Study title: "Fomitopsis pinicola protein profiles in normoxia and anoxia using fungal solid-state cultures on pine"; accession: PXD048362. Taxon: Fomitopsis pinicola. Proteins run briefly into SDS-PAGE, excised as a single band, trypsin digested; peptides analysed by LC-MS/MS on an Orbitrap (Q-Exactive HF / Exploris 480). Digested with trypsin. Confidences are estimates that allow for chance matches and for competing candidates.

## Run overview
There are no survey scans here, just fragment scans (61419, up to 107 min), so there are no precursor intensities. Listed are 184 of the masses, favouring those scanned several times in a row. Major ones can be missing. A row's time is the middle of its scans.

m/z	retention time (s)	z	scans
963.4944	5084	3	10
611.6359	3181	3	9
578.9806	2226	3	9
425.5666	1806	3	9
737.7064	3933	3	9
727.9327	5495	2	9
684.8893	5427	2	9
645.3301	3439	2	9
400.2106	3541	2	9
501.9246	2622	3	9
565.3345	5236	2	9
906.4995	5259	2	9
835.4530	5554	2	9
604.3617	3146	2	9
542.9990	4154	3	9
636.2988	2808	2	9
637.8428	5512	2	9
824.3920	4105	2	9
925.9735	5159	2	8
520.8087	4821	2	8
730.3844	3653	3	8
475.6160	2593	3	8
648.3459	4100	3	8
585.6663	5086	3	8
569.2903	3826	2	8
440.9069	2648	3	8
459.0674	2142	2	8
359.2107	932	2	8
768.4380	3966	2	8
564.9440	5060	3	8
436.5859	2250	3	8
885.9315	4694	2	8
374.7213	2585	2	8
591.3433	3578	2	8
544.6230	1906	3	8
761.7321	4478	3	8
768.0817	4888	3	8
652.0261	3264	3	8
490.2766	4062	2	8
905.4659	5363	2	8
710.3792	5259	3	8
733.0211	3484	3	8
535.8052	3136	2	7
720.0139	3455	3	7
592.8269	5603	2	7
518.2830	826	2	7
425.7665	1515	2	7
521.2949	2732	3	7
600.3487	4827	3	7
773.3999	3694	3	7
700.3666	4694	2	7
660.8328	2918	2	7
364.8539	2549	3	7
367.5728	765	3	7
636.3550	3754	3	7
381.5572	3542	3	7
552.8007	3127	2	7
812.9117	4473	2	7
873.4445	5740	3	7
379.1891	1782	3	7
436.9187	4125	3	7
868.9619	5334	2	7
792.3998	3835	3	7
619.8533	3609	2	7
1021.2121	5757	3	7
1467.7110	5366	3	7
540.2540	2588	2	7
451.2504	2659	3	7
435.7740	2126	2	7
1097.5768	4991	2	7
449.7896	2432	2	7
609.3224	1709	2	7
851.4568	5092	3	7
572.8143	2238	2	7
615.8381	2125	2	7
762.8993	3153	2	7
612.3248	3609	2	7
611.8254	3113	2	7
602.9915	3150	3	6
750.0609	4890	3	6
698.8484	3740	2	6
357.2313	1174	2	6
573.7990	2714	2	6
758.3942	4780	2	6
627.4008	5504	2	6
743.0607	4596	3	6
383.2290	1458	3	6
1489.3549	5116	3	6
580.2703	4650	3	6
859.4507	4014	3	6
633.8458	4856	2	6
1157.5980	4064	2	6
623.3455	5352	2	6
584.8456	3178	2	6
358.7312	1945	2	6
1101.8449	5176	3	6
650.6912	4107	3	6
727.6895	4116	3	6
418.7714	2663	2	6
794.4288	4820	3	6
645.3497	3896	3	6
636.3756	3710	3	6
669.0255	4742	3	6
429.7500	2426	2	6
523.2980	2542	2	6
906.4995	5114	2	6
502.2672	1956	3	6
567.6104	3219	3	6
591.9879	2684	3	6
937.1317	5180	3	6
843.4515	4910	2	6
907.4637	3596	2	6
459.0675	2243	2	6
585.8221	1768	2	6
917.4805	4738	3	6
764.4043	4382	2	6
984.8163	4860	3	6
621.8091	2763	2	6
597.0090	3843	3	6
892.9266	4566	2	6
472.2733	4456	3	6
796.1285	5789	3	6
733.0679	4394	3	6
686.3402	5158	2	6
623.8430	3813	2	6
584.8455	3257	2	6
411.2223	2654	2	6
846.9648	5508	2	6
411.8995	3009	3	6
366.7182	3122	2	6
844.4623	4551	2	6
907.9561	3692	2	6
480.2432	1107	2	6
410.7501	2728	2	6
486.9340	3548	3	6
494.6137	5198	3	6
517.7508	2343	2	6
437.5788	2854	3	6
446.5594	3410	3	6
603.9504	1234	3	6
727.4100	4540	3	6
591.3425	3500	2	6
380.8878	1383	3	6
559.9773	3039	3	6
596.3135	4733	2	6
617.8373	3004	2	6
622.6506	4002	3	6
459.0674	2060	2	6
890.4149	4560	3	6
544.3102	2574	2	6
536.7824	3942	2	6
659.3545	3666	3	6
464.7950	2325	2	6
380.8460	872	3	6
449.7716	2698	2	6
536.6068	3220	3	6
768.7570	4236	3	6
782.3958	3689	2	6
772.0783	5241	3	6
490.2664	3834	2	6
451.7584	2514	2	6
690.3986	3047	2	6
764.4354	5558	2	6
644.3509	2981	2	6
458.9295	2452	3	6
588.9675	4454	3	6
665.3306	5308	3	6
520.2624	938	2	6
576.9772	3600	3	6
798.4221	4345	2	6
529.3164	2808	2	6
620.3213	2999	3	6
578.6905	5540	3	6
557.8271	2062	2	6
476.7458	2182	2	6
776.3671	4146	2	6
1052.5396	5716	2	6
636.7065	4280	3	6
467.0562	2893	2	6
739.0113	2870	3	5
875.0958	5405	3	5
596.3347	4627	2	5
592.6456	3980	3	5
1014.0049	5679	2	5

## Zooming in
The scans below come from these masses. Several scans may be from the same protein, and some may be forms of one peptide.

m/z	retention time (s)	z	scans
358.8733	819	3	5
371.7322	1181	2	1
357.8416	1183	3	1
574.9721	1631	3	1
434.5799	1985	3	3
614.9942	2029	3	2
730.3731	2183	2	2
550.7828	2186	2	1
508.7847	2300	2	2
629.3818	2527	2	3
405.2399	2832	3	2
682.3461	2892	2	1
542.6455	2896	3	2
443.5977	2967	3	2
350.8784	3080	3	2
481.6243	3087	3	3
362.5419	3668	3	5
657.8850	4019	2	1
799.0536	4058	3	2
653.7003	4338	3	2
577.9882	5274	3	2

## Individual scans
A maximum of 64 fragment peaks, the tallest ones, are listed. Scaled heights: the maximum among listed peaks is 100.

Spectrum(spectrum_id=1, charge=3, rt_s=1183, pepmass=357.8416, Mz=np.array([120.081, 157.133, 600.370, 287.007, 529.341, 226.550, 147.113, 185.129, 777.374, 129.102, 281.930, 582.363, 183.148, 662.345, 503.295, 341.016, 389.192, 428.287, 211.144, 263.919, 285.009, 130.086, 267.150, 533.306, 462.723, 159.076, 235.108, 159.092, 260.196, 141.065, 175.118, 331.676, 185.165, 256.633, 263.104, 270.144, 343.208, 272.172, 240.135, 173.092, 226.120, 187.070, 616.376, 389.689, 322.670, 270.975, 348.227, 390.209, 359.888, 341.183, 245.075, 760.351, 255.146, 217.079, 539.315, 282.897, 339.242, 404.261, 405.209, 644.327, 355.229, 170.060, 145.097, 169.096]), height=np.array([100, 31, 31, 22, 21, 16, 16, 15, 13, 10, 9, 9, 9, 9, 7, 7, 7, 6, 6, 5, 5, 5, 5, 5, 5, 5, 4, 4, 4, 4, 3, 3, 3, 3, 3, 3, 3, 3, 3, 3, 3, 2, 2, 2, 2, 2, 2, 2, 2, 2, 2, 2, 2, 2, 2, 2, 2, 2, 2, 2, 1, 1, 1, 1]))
Likeliest peptide: FFDEERTK (confidence 99%)
Source protein: MICOS complex subunit MIC60 (FOMPIDRAFT_1023149, S8EEK0, Fomitopsis schrenkii)
Fragment matches:
  120.081 imm. F
  129.102 y1-H2O
  130.086 y1-NH3
  147.113 y1
  267.150 a2
  322.670 y5-H2O 2+
  331.676 y5 2+
  389.192 y6 2+
  404.261 y3
  462.723 y7 2+
  533.306 y4
  662.345 y5
  760.351 y6-NH3
  777.374 y6

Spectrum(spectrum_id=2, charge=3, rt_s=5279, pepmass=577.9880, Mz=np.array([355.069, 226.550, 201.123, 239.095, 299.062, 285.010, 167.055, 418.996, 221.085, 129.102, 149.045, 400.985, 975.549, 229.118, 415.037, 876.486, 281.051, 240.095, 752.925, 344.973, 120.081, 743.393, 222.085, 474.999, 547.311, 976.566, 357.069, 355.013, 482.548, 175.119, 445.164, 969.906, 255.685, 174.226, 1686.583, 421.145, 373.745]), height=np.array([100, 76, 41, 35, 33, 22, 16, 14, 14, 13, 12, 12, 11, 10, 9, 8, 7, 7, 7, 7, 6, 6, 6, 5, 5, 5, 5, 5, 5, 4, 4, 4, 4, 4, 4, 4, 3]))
Likeliest peptide: DILDTAKVDLTSLATR (confidence 90%)
Source protein: MICOS complex subunit MIC60 (FOMPIDRAFT_1023149, S8EEK0, Fomitopsis schrenkii)
Fragment matches:
  175.119 y1
  201.123 a2
  229.118 b2
  876.486 y8
  975.549 y9

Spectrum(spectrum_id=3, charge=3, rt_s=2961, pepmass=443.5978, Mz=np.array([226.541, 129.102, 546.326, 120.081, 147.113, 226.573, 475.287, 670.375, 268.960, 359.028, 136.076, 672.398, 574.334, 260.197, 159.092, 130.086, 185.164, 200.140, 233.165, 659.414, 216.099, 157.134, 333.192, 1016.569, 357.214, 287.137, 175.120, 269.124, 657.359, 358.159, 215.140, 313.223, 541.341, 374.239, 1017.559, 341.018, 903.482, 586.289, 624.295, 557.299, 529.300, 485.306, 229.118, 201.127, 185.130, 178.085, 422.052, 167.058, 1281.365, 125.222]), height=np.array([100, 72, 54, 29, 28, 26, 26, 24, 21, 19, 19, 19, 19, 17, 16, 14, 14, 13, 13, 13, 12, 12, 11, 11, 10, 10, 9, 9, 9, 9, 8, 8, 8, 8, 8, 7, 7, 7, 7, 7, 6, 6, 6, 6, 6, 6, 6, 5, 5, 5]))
Likeliest peptide: LAKLDELATNLK (confidence 99%)
Source protein: MICOS complex subunit MIC60 (FOMPIDRAFT_1023149, S8EEK0, Fomitopsis schrenkii)
Fragment matches:
  129.102 y1-H2O
  130.086 y1-NH3
  147.113 y1
  157.134 a2
  185.130 b2
  260.197 y2
  269.124 int ATN-H2O
  287.137 int ATN
  313.223 b3
  357.214 y3-NH3
  358.159 int LDE
  374.239 y3
  475.287 y4
  529.300 y5-NH3
  541.341 b5
  546.326 y5
  659.414 y6
  670.375 b6
  903.482 y8
  1016.569 y9

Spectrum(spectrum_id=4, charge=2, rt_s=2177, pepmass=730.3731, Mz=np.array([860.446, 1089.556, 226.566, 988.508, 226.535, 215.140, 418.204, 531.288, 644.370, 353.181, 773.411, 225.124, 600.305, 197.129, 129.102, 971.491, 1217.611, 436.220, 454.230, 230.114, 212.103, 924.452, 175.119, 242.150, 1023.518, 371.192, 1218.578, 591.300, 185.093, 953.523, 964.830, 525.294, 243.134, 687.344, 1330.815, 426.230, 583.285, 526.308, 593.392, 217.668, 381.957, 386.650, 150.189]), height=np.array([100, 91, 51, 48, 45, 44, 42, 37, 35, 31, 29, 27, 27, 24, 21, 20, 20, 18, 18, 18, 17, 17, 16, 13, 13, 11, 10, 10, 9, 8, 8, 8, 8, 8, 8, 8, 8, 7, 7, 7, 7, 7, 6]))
Likeliest peptide: ELQTQSEIINER (confidence 99%)
Source protein: MICOS complex subunit MIC60 (FOMPIDRAFT_1023149, S8EEK0, Fomitopsis schrenkii)
Fragment matches:
  175.119 y1
  212.103 int QT-H2O
  215.140 a2
  225.124 b2-H2O
  230.114 int QT
  242.150 int LQ
  243.134 b2
  353.181 b3-H2O
  371.192 b3
  418.204 y3
  454.230 b4-H2O
  531.288 y4
  644.370 y5
  773.411 y6
  860.446 y7
  988.508 y8
  1089.556 y9
  1217.611 y10

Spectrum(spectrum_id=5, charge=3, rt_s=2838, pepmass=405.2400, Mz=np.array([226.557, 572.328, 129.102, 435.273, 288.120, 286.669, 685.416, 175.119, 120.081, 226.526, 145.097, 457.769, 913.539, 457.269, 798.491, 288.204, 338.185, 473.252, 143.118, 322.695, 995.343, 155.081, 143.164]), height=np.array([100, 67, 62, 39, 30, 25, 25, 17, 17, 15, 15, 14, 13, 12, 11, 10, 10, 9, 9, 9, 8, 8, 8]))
Likeliest peptide: KTADLIHFLR (confidence 99%)
Source protein: Caprin-1 dimerization domain-containing protein (FOMPIDRAFT_1163614, S8FEH1, Fomitopsis schrenkii)
Fragment matches:
  120.081 imm. F
  175.119 y1
  286.669 y4 2+
  288.120 int TAD
  288.204 y2
  435.273 y3
  457.269 y7 2+
  457.769 y7 2+ iso1
  572.328 y4
  685.416 y5

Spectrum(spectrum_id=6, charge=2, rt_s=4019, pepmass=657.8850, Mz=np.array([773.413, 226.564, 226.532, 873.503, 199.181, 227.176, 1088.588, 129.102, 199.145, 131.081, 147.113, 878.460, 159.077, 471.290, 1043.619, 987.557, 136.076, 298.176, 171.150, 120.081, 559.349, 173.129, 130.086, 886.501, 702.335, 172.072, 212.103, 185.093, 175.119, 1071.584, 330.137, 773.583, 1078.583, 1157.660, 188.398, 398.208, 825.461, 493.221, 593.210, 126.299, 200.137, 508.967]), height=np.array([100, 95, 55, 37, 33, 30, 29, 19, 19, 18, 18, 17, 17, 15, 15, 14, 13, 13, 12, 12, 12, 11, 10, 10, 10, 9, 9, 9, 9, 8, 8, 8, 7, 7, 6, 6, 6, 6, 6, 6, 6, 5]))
Likeliest peptide: LLTTLPSLEATR (confidence 90%)
Source protein: Caprin-1 dimerization domain-containing protein (FOMPIDRAFT_1163614, S8FEH1, Fomitopsis schrenkii)
Fragment matches:
  175.119 y1
  199.181 a2
  227.176 b2
  298.176 int LPS
  773.413 y7
  886.501 y8
  987.557 y9
  1071.584 y10-NH3
  1088.588 y10

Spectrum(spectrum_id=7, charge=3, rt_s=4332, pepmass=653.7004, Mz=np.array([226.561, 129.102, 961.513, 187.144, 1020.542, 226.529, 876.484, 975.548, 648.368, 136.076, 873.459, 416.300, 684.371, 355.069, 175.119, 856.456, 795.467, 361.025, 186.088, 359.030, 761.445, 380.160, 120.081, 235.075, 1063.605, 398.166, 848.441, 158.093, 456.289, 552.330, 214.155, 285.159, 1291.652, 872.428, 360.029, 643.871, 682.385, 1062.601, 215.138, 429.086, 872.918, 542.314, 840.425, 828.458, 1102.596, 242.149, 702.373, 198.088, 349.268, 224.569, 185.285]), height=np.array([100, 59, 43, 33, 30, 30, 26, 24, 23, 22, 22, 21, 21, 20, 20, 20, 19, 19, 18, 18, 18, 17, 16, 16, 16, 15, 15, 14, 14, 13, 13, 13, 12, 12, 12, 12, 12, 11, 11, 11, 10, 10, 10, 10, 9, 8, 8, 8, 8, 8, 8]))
Compared with scan 2, the neutral mass is about 227.14 Da heavier. Recurring here: that scan's y1, y8 and y9.
Likeliest peptide: ARDILDTAKVDLTSLATR (confidence 90%)
Source protein: MICOS complex subunit MIC60 (FOMPIDRAFT_1023149, S8EEK0, Fomitopsis schrenkii)
Fragment matches:
  158.093 y1-NH3
  175.119 y1
  542.314 b10 2+
  552.330 y10 2+
  648.368 y6
  684.371 b6
  761.445 y7
  828.458 a8
  856.456 b8
  876.484 y8
  975.548 y9

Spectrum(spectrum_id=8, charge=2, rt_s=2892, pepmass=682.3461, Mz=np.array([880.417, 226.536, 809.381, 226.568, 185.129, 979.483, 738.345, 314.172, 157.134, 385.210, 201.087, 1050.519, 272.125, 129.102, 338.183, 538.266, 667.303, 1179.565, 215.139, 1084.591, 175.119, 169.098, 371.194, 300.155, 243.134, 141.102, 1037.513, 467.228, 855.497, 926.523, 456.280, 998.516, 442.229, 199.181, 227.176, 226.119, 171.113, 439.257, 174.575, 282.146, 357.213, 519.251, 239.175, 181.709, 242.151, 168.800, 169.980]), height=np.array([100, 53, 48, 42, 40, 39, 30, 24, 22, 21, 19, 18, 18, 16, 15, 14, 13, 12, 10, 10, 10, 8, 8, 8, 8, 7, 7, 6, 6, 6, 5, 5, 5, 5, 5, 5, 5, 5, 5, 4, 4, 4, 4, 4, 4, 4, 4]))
Likeliest peptide: LAEAVAAAEAEYR (confidence 99%)
Source protein: Caprin-1 dimerization domain-containing protein (FOMPIDRAFT_1163614, S8FEH1, Fomitopsis schrenkii)
Fragment matches:
  157.134 a2
  171.113 int AV
  175.119 y1
  185.129 b2
  201.087 int AE
  242.151 int AVA
  272.125 int AEA
  282.146 int EAV-H2O
  300.155 int EAV
  314.172 b3
  338.183 y2
  357.213 a4
  371.194 int AEAV
  385.210 b4
  467.228 y3
  538.266 y4
  667.303 y5
  738.345 y6
  809.381 y7
  880.417 y8
  979.483 y9
  1050.519 y10
  1179.565 y11

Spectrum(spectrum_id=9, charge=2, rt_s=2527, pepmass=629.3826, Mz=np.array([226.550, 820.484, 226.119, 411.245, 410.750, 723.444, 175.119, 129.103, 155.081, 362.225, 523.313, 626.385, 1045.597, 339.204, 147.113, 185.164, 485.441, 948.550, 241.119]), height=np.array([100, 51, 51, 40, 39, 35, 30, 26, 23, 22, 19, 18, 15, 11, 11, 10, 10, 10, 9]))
Likeliest peptide: IVPGAPPPAPLTK (confidence 98%)
Source protein: Caprin-1 dimerization domain-containing protein (FOMPIDRAFT_1163614, S8FEH1, Fomitopsis schrenkii)
Fragment matches:
  129.103 y1-H2O
  147.113 y1
  155.081 int PG
  185.164 a2
  226.119 int PGA
  362.225 y7 2+
  410.750 y8 2+
  523.313 y11 2+
  626.385 y6
  723.444 y7
  820.484 y8
  948.550 y10
  1045.597 y11

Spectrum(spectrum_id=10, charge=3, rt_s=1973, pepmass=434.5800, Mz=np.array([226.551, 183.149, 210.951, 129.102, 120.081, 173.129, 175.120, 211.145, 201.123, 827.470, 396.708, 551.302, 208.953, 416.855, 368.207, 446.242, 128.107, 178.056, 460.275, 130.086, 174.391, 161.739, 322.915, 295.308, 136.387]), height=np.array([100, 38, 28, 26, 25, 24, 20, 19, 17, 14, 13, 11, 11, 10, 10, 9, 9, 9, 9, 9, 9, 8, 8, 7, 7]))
Likeliest peptide: VTPIVDM[+15.9949]LNKR (confidence 90%)
Source protein: Caprin-1 dimerization domain-containing protein (FOMPIDRAFT_1163614, S8FEH1, Fomitopsis schrenkii)
Fragment matches:
  173.129 a2
  175.120 y1
  201.123 b2
  396.708 y6 2+
  446.242 y7 2+
  551.302 y9 2+

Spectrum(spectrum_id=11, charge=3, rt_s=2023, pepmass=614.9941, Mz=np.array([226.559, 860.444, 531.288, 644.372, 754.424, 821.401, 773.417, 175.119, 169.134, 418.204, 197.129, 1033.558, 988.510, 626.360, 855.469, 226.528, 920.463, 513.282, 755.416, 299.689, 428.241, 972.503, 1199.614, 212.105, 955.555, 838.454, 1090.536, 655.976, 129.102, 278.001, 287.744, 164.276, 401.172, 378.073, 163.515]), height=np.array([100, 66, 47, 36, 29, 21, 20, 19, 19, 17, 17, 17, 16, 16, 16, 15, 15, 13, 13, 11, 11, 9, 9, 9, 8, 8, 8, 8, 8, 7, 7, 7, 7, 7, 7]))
Against scan 4, the neutral mass is about 383.23 Da heavier. Recurring here: that scan's y1, y3, y4, y5, y6, y7 and y8. Moved by the same mass: scan 4's b2 to 626.360 (b5 here), b3 to 754.424 (b6 here).
Likeliest peptide: LNRELQTQSEIINER (confidence 99%)
Source protein: MICOS complex subunit MIC60 (FOMPIDRAFT_1023149, S8EEK0, Fomitopsis schrenkii)
Fragment matches:
  175.119 y1
  401.172 y3-NH3
  418.204 y3
  428.241 b7 2+
  513.282 b4
  531.288 y4
  626.360 b5
  644.372 y5
  754.424 b6
  755.416 y6-H2O
  773.417 y6
  838.454 b7-NH3
  855.469 b7
  860.444 y7
  988.510 y8
  1199.614 b10

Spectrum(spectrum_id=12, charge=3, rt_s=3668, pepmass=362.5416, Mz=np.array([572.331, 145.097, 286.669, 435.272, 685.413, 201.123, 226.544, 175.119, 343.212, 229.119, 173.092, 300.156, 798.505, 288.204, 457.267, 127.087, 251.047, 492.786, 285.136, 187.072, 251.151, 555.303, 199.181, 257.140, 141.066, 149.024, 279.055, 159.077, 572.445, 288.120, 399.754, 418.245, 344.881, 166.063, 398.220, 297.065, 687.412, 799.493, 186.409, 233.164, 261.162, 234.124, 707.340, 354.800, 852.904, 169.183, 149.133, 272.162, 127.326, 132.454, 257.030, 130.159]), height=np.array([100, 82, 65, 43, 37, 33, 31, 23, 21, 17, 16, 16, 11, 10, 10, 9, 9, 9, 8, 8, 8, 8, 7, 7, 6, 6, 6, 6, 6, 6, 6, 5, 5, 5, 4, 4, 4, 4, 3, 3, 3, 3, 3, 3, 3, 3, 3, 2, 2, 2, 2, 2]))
Compared with scan 5, the neutral mass is about 128.10 Da lighter. Shared peaks include that scan's y1, y2, y3, y4, y4 2+, y5 and y7 2+.
Likeliest peptide: TADLIHFLR (confidence 99%)
Source protein: Caprin-1 dimerization domain-containing protein (FOMPIDRAFT_1163614, S8FEH1, Fomitopsis schrenkii)
Fragment matches:
  145.097 a2
  159.077 int AD-CO
  173.092 b2
  175.119 y1
  187.072 int AD
  201.123 int DL-CO
  229.119 int DL
  233.164 int FL-CO
  251.151 int IH
  257.140 int HF-CO
  261.162 int FL
  285.136 int HF
  286.669 y4 2+
  288.120 b3
  288.204 y2
  300.156 int ADL
  343.212 y5 2+
  398.220 int IHF
  399.754 y6 2+
  418.245 y3-NH3
  435.272 y3
  457.267 y7 2+
  492.786 y8 2+
  555.303 y4-NH3
  572.331 y4
  685.413 y5
  798.505 y6

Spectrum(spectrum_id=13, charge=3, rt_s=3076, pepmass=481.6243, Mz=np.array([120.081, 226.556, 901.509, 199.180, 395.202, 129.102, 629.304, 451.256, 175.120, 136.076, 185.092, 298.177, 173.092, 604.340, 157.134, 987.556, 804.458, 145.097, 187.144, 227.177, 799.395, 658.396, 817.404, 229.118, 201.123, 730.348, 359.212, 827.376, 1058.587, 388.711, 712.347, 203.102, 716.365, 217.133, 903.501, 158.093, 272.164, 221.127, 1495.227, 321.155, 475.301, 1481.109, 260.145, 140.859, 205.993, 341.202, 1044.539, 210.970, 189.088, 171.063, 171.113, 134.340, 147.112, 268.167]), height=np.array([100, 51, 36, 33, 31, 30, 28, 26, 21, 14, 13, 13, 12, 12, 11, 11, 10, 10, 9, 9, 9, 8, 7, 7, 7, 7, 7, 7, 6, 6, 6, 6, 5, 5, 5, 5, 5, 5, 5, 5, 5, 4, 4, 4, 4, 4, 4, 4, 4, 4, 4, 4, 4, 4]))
Likeliest peptide: LLTTLPSLEATRK (confidence 99%)
Source protein: Caprin-1 dimerization domain-containing protein (FOMPIDRAFT_1163614, S8FEH1, Fomitopsis schrenkii)
Fragment matches:
  129.102 y1-H2O
  147.112 y1
  199.180 a2
  227.177 b2
  298.177 int LPS
  359.212 y6 2+
  451.256 y8 2+
  475.301 y4
  604.340 y5
  804.458 y7
  901.509 y8
Likely also present: MKVEIDTFSGYR/3 at m/z 482.57, with y1 175.120, b2 260.145, y3 395.202, y5 629.304, b6 716.365, y6 730.348

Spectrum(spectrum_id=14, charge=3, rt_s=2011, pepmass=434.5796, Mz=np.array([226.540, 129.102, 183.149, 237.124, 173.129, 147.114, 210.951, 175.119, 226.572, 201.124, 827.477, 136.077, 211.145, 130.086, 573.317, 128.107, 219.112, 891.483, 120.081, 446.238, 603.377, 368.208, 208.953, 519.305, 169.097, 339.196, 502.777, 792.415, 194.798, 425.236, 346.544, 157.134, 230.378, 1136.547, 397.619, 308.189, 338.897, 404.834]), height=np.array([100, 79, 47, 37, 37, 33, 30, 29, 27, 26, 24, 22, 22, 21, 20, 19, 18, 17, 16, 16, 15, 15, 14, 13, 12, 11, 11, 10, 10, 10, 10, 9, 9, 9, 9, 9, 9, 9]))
Same precursor as scan 10. Shared peaks include that scan's b2, y1 and y7 2+.
Likeliest peptide: VTPIVDM[+15.9949]LNKR (confidence 99%)
Source protein: Caprin-1 dimerization domain-containing protein (FOMPIDRAFT_1163614, S8FEH1, Fomitopsis schrenkii)
Fragment matches:
  173.129 a2
  175.119 y1
  201.124 b2
  339.196 y5 2+
  446.238 y7 2+
  502.777 y8 2+
  792.415 y6
  827.477 y7-CH4SO
  891.483 y7

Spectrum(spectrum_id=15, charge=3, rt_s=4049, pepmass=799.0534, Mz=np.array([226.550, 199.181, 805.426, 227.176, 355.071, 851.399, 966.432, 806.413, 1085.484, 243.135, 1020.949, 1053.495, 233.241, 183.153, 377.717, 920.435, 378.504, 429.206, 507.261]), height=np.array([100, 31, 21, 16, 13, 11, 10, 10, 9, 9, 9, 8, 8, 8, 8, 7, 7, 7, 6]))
Likeliest peptide: LLELEM[+15.9949]EAQDKLDSQEQGFR (confidence 60%); anything else (confidence 40%)
Source protein: MICOS complex subunit MIC60 (FOMPIDRAFT_1023149, S8EEK0, Fomitopsis schrenkii), if the peptide is right
Fragment matches:
  199.181 a2
  227.176 b2
  507.261 y4
  851.399 y7
  966.432 y8

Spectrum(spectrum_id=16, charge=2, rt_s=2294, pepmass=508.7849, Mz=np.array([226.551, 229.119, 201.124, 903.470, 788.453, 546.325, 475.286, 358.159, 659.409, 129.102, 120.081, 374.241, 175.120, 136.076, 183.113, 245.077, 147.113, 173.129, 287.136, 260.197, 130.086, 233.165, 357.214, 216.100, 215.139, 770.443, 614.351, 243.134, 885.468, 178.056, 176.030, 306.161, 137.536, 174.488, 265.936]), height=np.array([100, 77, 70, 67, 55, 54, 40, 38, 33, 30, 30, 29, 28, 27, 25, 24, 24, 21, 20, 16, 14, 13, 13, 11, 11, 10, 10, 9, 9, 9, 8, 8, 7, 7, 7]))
Against scan 3, this peptide measures about 312.22 Da lighter. The peaks in common include scan 3's y1, y2, y3, y4, y5, y6 and y8. Moved by the same mass: that scan's b5 to 229.119 (b2 here), b6 to 358.159 (b3 here).
Likeliest peptide: LDELATNLK (confidence 99%)
Source protein: MICOS complex subunit MIC60 (FOMPIDRAFT_1023149, S8EEK0, Fomitopsis schrenkii)
Fragment matches:
  129.102 y1-H2O
  130.086 y1-NH3
  147.113 y1
  201.124 a2
  215.139 int EL-CO
  216.100 int TN
  229.119 b2
  243.134 int EL
  245.077 int DE
  260.197 y2
  287.136 int ATN
  357.214 y3-NH3
  358.159 b3
  374.241 y3
  475.286 y4
  546.325 y5
  659.409 y6
  770.443 y7-H2O
  788.453 y7
  885.468 y8-H2O
  903.470 y8

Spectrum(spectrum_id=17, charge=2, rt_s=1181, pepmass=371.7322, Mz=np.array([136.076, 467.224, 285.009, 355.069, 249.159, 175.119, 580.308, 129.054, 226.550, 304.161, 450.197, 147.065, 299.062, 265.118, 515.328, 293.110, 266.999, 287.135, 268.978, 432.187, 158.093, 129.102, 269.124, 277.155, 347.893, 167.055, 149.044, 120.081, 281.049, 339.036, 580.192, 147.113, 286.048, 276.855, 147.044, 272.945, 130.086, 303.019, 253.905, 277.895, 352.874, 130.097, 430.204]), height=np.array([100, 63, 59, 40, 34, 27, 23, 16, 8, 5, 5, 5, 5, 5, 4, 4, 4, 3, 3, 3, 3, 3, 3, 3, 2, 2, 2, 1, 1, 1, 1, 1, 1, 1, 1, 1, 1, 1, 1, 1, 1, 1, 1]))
Likeliest peptide: VQAGLVR (confidence 85%); anything else (confidence 15%)
Source protein: K Homology domain-containing protein (DAEQUDRAFT_707779, A0A165RPD2, Daedalea quercina)
Fragment matches:
  158.093 y1-NH3
  175.119 y1
  515.328 y5

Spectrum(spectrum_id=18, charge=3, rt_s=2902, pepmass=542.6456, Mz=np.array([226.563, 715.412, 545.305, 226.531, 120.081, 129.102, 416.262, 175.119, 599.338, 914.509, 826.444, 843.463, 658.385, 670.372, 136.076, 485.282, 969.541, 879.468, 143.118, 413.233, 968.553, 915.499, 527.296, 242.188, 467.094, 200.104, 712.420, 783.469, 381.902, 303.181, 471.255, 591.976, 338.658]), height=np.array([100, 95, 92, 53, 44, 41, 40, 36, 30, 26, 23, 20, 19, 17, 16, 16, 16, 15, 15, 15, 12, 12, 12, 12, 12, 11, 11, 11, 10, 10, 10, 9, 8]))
Likeliest peptide: LKEEVIAQGIELQR (confidence 98%)
Source protein: MICOS complex subunit MIC60 (FOMPIDRAFT_1023149, S8EEK0, Fomitopsis schrenkii)
Fragment matches:
  175.119 y1
  200.104 int AQ
  242.188 b2
  303.181 y2
  413.233 y7-H2O 2+
  416.262 y3
  527.296 y4-H2O
  545.305 y4
  599.338 b5
  658.385 y5
  712.420 b6
  715.412 y6
  783.469 b7
  826.444 y7-NH3
  843.463 y7
  914.509 y8
  968.553 b9

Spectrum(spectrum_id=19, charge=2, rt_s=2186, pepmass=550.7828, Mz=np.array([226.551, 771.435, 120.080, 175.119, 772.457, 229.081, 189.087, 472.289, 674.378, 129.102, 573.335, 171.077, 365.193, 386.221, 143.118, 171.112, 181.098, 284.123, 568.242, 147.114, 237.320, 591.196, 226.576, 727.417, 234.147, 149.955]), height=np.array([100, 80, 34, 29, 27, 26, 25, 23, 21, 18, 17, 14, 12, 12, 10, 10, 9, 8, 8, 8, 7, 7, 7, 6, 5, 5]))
Likeliest peptide: [+42.0106]-ADTPTTPTVR (confidence 99%)
Source protein: Caprin-1 dimerization domain-containing protein (FOMPIDRAFT_1163614, S8FEH1, Fomitopsis schrenkii)
Fragment matches:
  175.119 y1
  229.081 b2
  386.221 y7 2+
  472.289 y4
  573.335 y5
  674.378 y6
  771.435 y7

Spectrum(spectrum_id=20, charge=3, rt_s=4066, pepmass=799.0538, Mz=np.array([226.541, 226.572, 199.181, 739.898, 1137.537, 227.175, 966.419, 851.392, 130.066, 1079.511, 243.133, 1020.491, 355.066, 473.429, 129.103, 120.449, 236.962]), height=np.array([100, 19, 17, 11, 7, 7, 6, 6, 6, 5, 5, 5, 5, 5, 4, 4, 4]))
Likeliest peptide: LLELEM[+15.9949]EAQDKLDSQEQGFR (confidence 60%); anything else (confidence 40%)
Source protein: MICOS complex subunit MIC60 (FOMPIDRAFT_1023149, S8EEK0, Fomitopsis schrenkii), if the peptide is right
Fragment matches:
  199.181 a2
  227.175 b2
  851.392 y7
  966.419 y8
  1079.511 y9

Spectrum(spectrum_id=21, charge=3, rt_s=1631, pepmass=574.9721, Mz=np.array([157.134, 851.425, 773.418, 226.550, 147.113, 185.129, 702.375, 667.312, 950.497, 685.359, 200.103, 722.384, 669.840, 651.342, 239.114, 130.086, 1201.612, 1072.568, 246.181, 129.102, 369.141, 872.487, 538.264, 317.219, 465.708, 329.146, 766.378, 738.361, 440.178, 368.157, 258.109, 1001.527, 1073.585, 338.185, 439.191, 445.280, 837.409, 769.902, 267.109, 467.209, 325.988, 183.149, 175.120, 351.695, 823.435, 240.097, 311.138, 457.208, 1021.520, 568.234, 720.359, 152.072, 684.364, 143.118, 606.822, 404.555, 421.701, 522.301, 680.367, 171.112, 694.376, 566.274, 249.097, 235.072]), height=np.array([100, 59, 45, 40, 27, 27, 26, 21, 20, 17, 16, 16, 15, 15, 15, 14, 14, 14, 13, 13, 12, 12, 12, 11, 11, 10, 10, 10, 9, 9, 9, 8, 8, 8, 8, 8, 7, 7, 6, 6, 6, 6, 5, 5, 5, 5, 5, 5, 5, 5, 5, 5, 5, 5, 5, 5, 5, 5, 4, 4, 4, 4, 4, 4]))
Likeliest peptide: AIVTHEAEVAQEQAVK (confidence 99%)
Source protein: Caprin-1 dimerization domain-containing protein (FOMPIDRAFT_1163614, S8FEH1, Fomitopsis schrenkii)
Fragment matches:
  129.102 y1-H2O
  130.086 y1-NH3
  143.118 int VA-CO
  147.113 y1
  157.134 a2
  171.112 int VA
  185.129 b2
  200.103 int AQ
  239.114 int TH
  240.097 int QE-H2O
  246.181 y2
  249.097 int HE-H2O
  258.109 int QE
  267.109 int HE
  311.138 int AQE-H2O
  317.219 y3
  329.146 int AQE
  338.185 int VTH
  351.695 y6 2+
  368.157 int THE
  439.191 int THEA
  445.280 y4
  457.208 int AQEQ
  522.301 b5
  651.342 b6
  669.840 y12 2+
  684.364 y6-H2O
  685.359 y6-NH3
  702.375 y6
  720.359 y13 2+
  722.384 b7
  769.902 y14 2+
  773.418 y7
  823.435 a8
  851.425 b8
  872.487 y8
  950.497 b9
  1001.527 y9
  1021.520 b10
  1072.568 y10
  1201.612 y11

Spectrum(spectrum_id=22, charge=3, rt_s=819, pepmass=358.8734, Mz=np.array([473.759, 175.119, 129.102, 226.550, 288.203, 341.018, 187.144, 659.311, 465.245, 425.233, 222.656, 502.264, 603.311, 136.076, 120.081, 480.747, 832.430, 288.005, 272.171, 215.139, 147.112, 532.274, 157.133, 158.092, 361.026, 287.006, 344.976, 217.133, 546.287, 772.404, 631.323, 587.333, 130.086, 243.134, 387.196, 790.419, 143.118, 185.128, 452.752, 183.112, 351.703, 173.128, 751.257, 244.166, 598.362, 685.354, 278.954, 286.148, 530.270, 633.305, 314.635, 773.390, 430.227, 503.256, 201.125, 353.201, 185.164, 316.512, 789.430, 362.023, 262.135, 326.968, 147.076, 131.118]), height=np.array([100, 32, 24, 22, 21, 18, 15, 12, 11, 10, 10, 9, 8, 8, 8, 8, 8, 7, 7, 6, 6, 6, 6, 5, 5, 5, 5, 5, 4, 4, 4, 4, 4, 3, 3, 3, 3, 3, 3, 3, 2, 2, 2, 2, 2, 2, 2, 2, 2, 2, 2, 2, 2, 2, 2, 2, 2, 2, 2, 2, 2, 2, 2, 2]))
Likeliest peptide: KPFREELR (confidence 99%)
Source protein: MICOS complex subunit MIC60 (FOMPIDRAFT_1023149, S8EEK0, Fomitopsis schrenkii)
Fragment matches:
  120.081 imm. F
  158.092 y1-NH3
  175.119 y1
  215.139 int EL-CO
  243.134 int EL
  288.203 y2
  351.703 y5 2+
  353.201 prec-NH3 3+
  425.233 y6 2+
  465.245 y7-NH3 2+
  473.759 y7 2+
  530.270 int PFRE
  546.287 y4
  659.311 int PFREE
  772.404 int PFREEL
  832.430 y6-NH3

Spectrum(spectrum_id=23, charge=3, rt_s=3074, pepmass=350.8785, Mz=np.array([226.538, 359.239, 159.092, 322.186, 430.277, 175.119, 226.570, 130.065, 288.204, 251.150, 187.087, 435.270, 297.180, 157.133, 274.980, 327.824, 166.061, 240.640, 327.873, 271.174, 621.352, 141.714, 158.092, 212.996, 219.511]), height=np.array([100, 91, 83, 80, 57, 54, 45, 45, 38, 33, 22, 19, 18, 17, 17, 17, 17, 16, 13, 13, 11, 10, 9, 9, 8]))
Likeliest peptide: IHALWAALR (confidence 99%)
Source protein: MICOS complex subunit MIC60 (FOMPIDRAFT_1023149, S8EEK0, Fomitopsis schrenkii)
Fragment matches:
  158.092 y1-NH3
  159.092 imm. W
  175.119 y1
  251.150 b2
  271.174 y2-NH3
  288.204 y2
  322.186 b3
  359.239 y3
  430.277 y4
  435.270 b4
  621.352 b5

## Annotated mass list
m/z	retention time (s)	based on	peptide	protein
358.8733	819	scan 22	KPFREELR	MICOS complex subunit MIC60 (S8EEK0)
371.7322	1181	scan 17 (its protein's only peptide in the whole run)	VQAGLVR	K Homology domain-containing protein (A0A165RPD2) (rests on one peptide)
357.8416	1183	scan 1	FFDEERTK	MICOS complex subunit MIC60 (S8EEK0)
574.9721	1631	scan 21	AIVTHEAEVAQEQAVK	Caprin-1 dimerization domain-containing protein (S8FEH1)
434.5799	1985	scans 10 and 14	VTPIVDM[+15.9949]LNKR	Caprin-1 dimerization domain-containing protein (S8FEH1)
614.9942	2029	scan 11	LNRELQTQSEIINER	MICOS complex subunit MIC60 (S8EEK0)
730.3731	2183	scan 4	ELQTQSEIINER	MICOS complex subunit MIC60 (S8EEK0)
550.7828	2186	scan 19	[+42.0106]-ADTPTTPTVR	Caprin-1 dimerization domain-containing protein (S8FEH1)
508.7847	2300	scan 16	LDELATNLK	MICOS complex subunit MIC60 (S8EEK0)
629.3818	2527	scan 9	IVPGAPPPAPLTK	Caprin-1 dimerization domain-containing protein (S8FEH1)
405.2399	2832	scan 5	KTADLIHFLR	Caprin-1 dimerization domain-containing protein (S8FEH1)
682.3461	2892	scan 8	LAEAVAAAEAEYR	Caprin-1 dimerization domain-containing protein (S8FEH1)
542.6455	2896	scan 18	LKEEVIAQGIELQR	MICOS complex subunit MIC60 (S8EEK0)
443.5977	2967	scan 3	LAKLDELATNLK	MICOS complex subunit MIC60 (S8EEK0)
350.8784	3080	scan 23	IHALWAALR	MICOS complex subunit MIC60 (S8EEK0)
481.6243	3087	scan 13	LLTTLPSLEATRK	Caprin-1 dimerization domain-containing protein (S8FEH1)
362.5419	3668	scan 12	TADLIHFLR	Caprin-1 dimerization domain-containing protein (S8FEH1)
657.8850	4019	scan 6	LLTTLPSLEATR	Caprin-1 dimerization domain-containing protein (S8FEH1)
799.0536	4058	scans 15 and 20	LLELEM[+15.9949]EAQDKLDSQEQGFR (uncertain)	MICOS complex subunit MIC60 (S8EEK0), if the peptide is right
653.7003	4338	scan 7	ARDILDTAKVDLTSLATR	MICOS complex subunit MIC60 (S8EEK0)
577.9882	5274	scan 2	DILDTAKVDLTSLATR	MICOS complex subunit MIC60 (S8EEK0)

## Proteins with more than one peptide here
- Scans 1, 2, 3, 4, 7, 11, 16, 18, 22 and 23: 10 peptides of MICOS complex subunit MIC60 (FOMPIDRAFT_1023149, S8EEK0, Fomitopsis schrenkii). These scans cover residues 340-357, 405-412, 421-449, 467-478, 497-505 and 517-524 of its 679 residues. Scans 15 and 20 may belong here too.
- Scans 5, 6, 8, 9, 10, 12, 13, 14, 19 and 21: 9 peptides of Caprin-1 dimerization domain-containing protein (FOMPIDRAFT_1163614, S8FEH1, Fomitopsis schrenkii). These scans cover residues 2-24, 92-102, 131-143, 151-166, 178-190 and 192-201 of its 612 residues.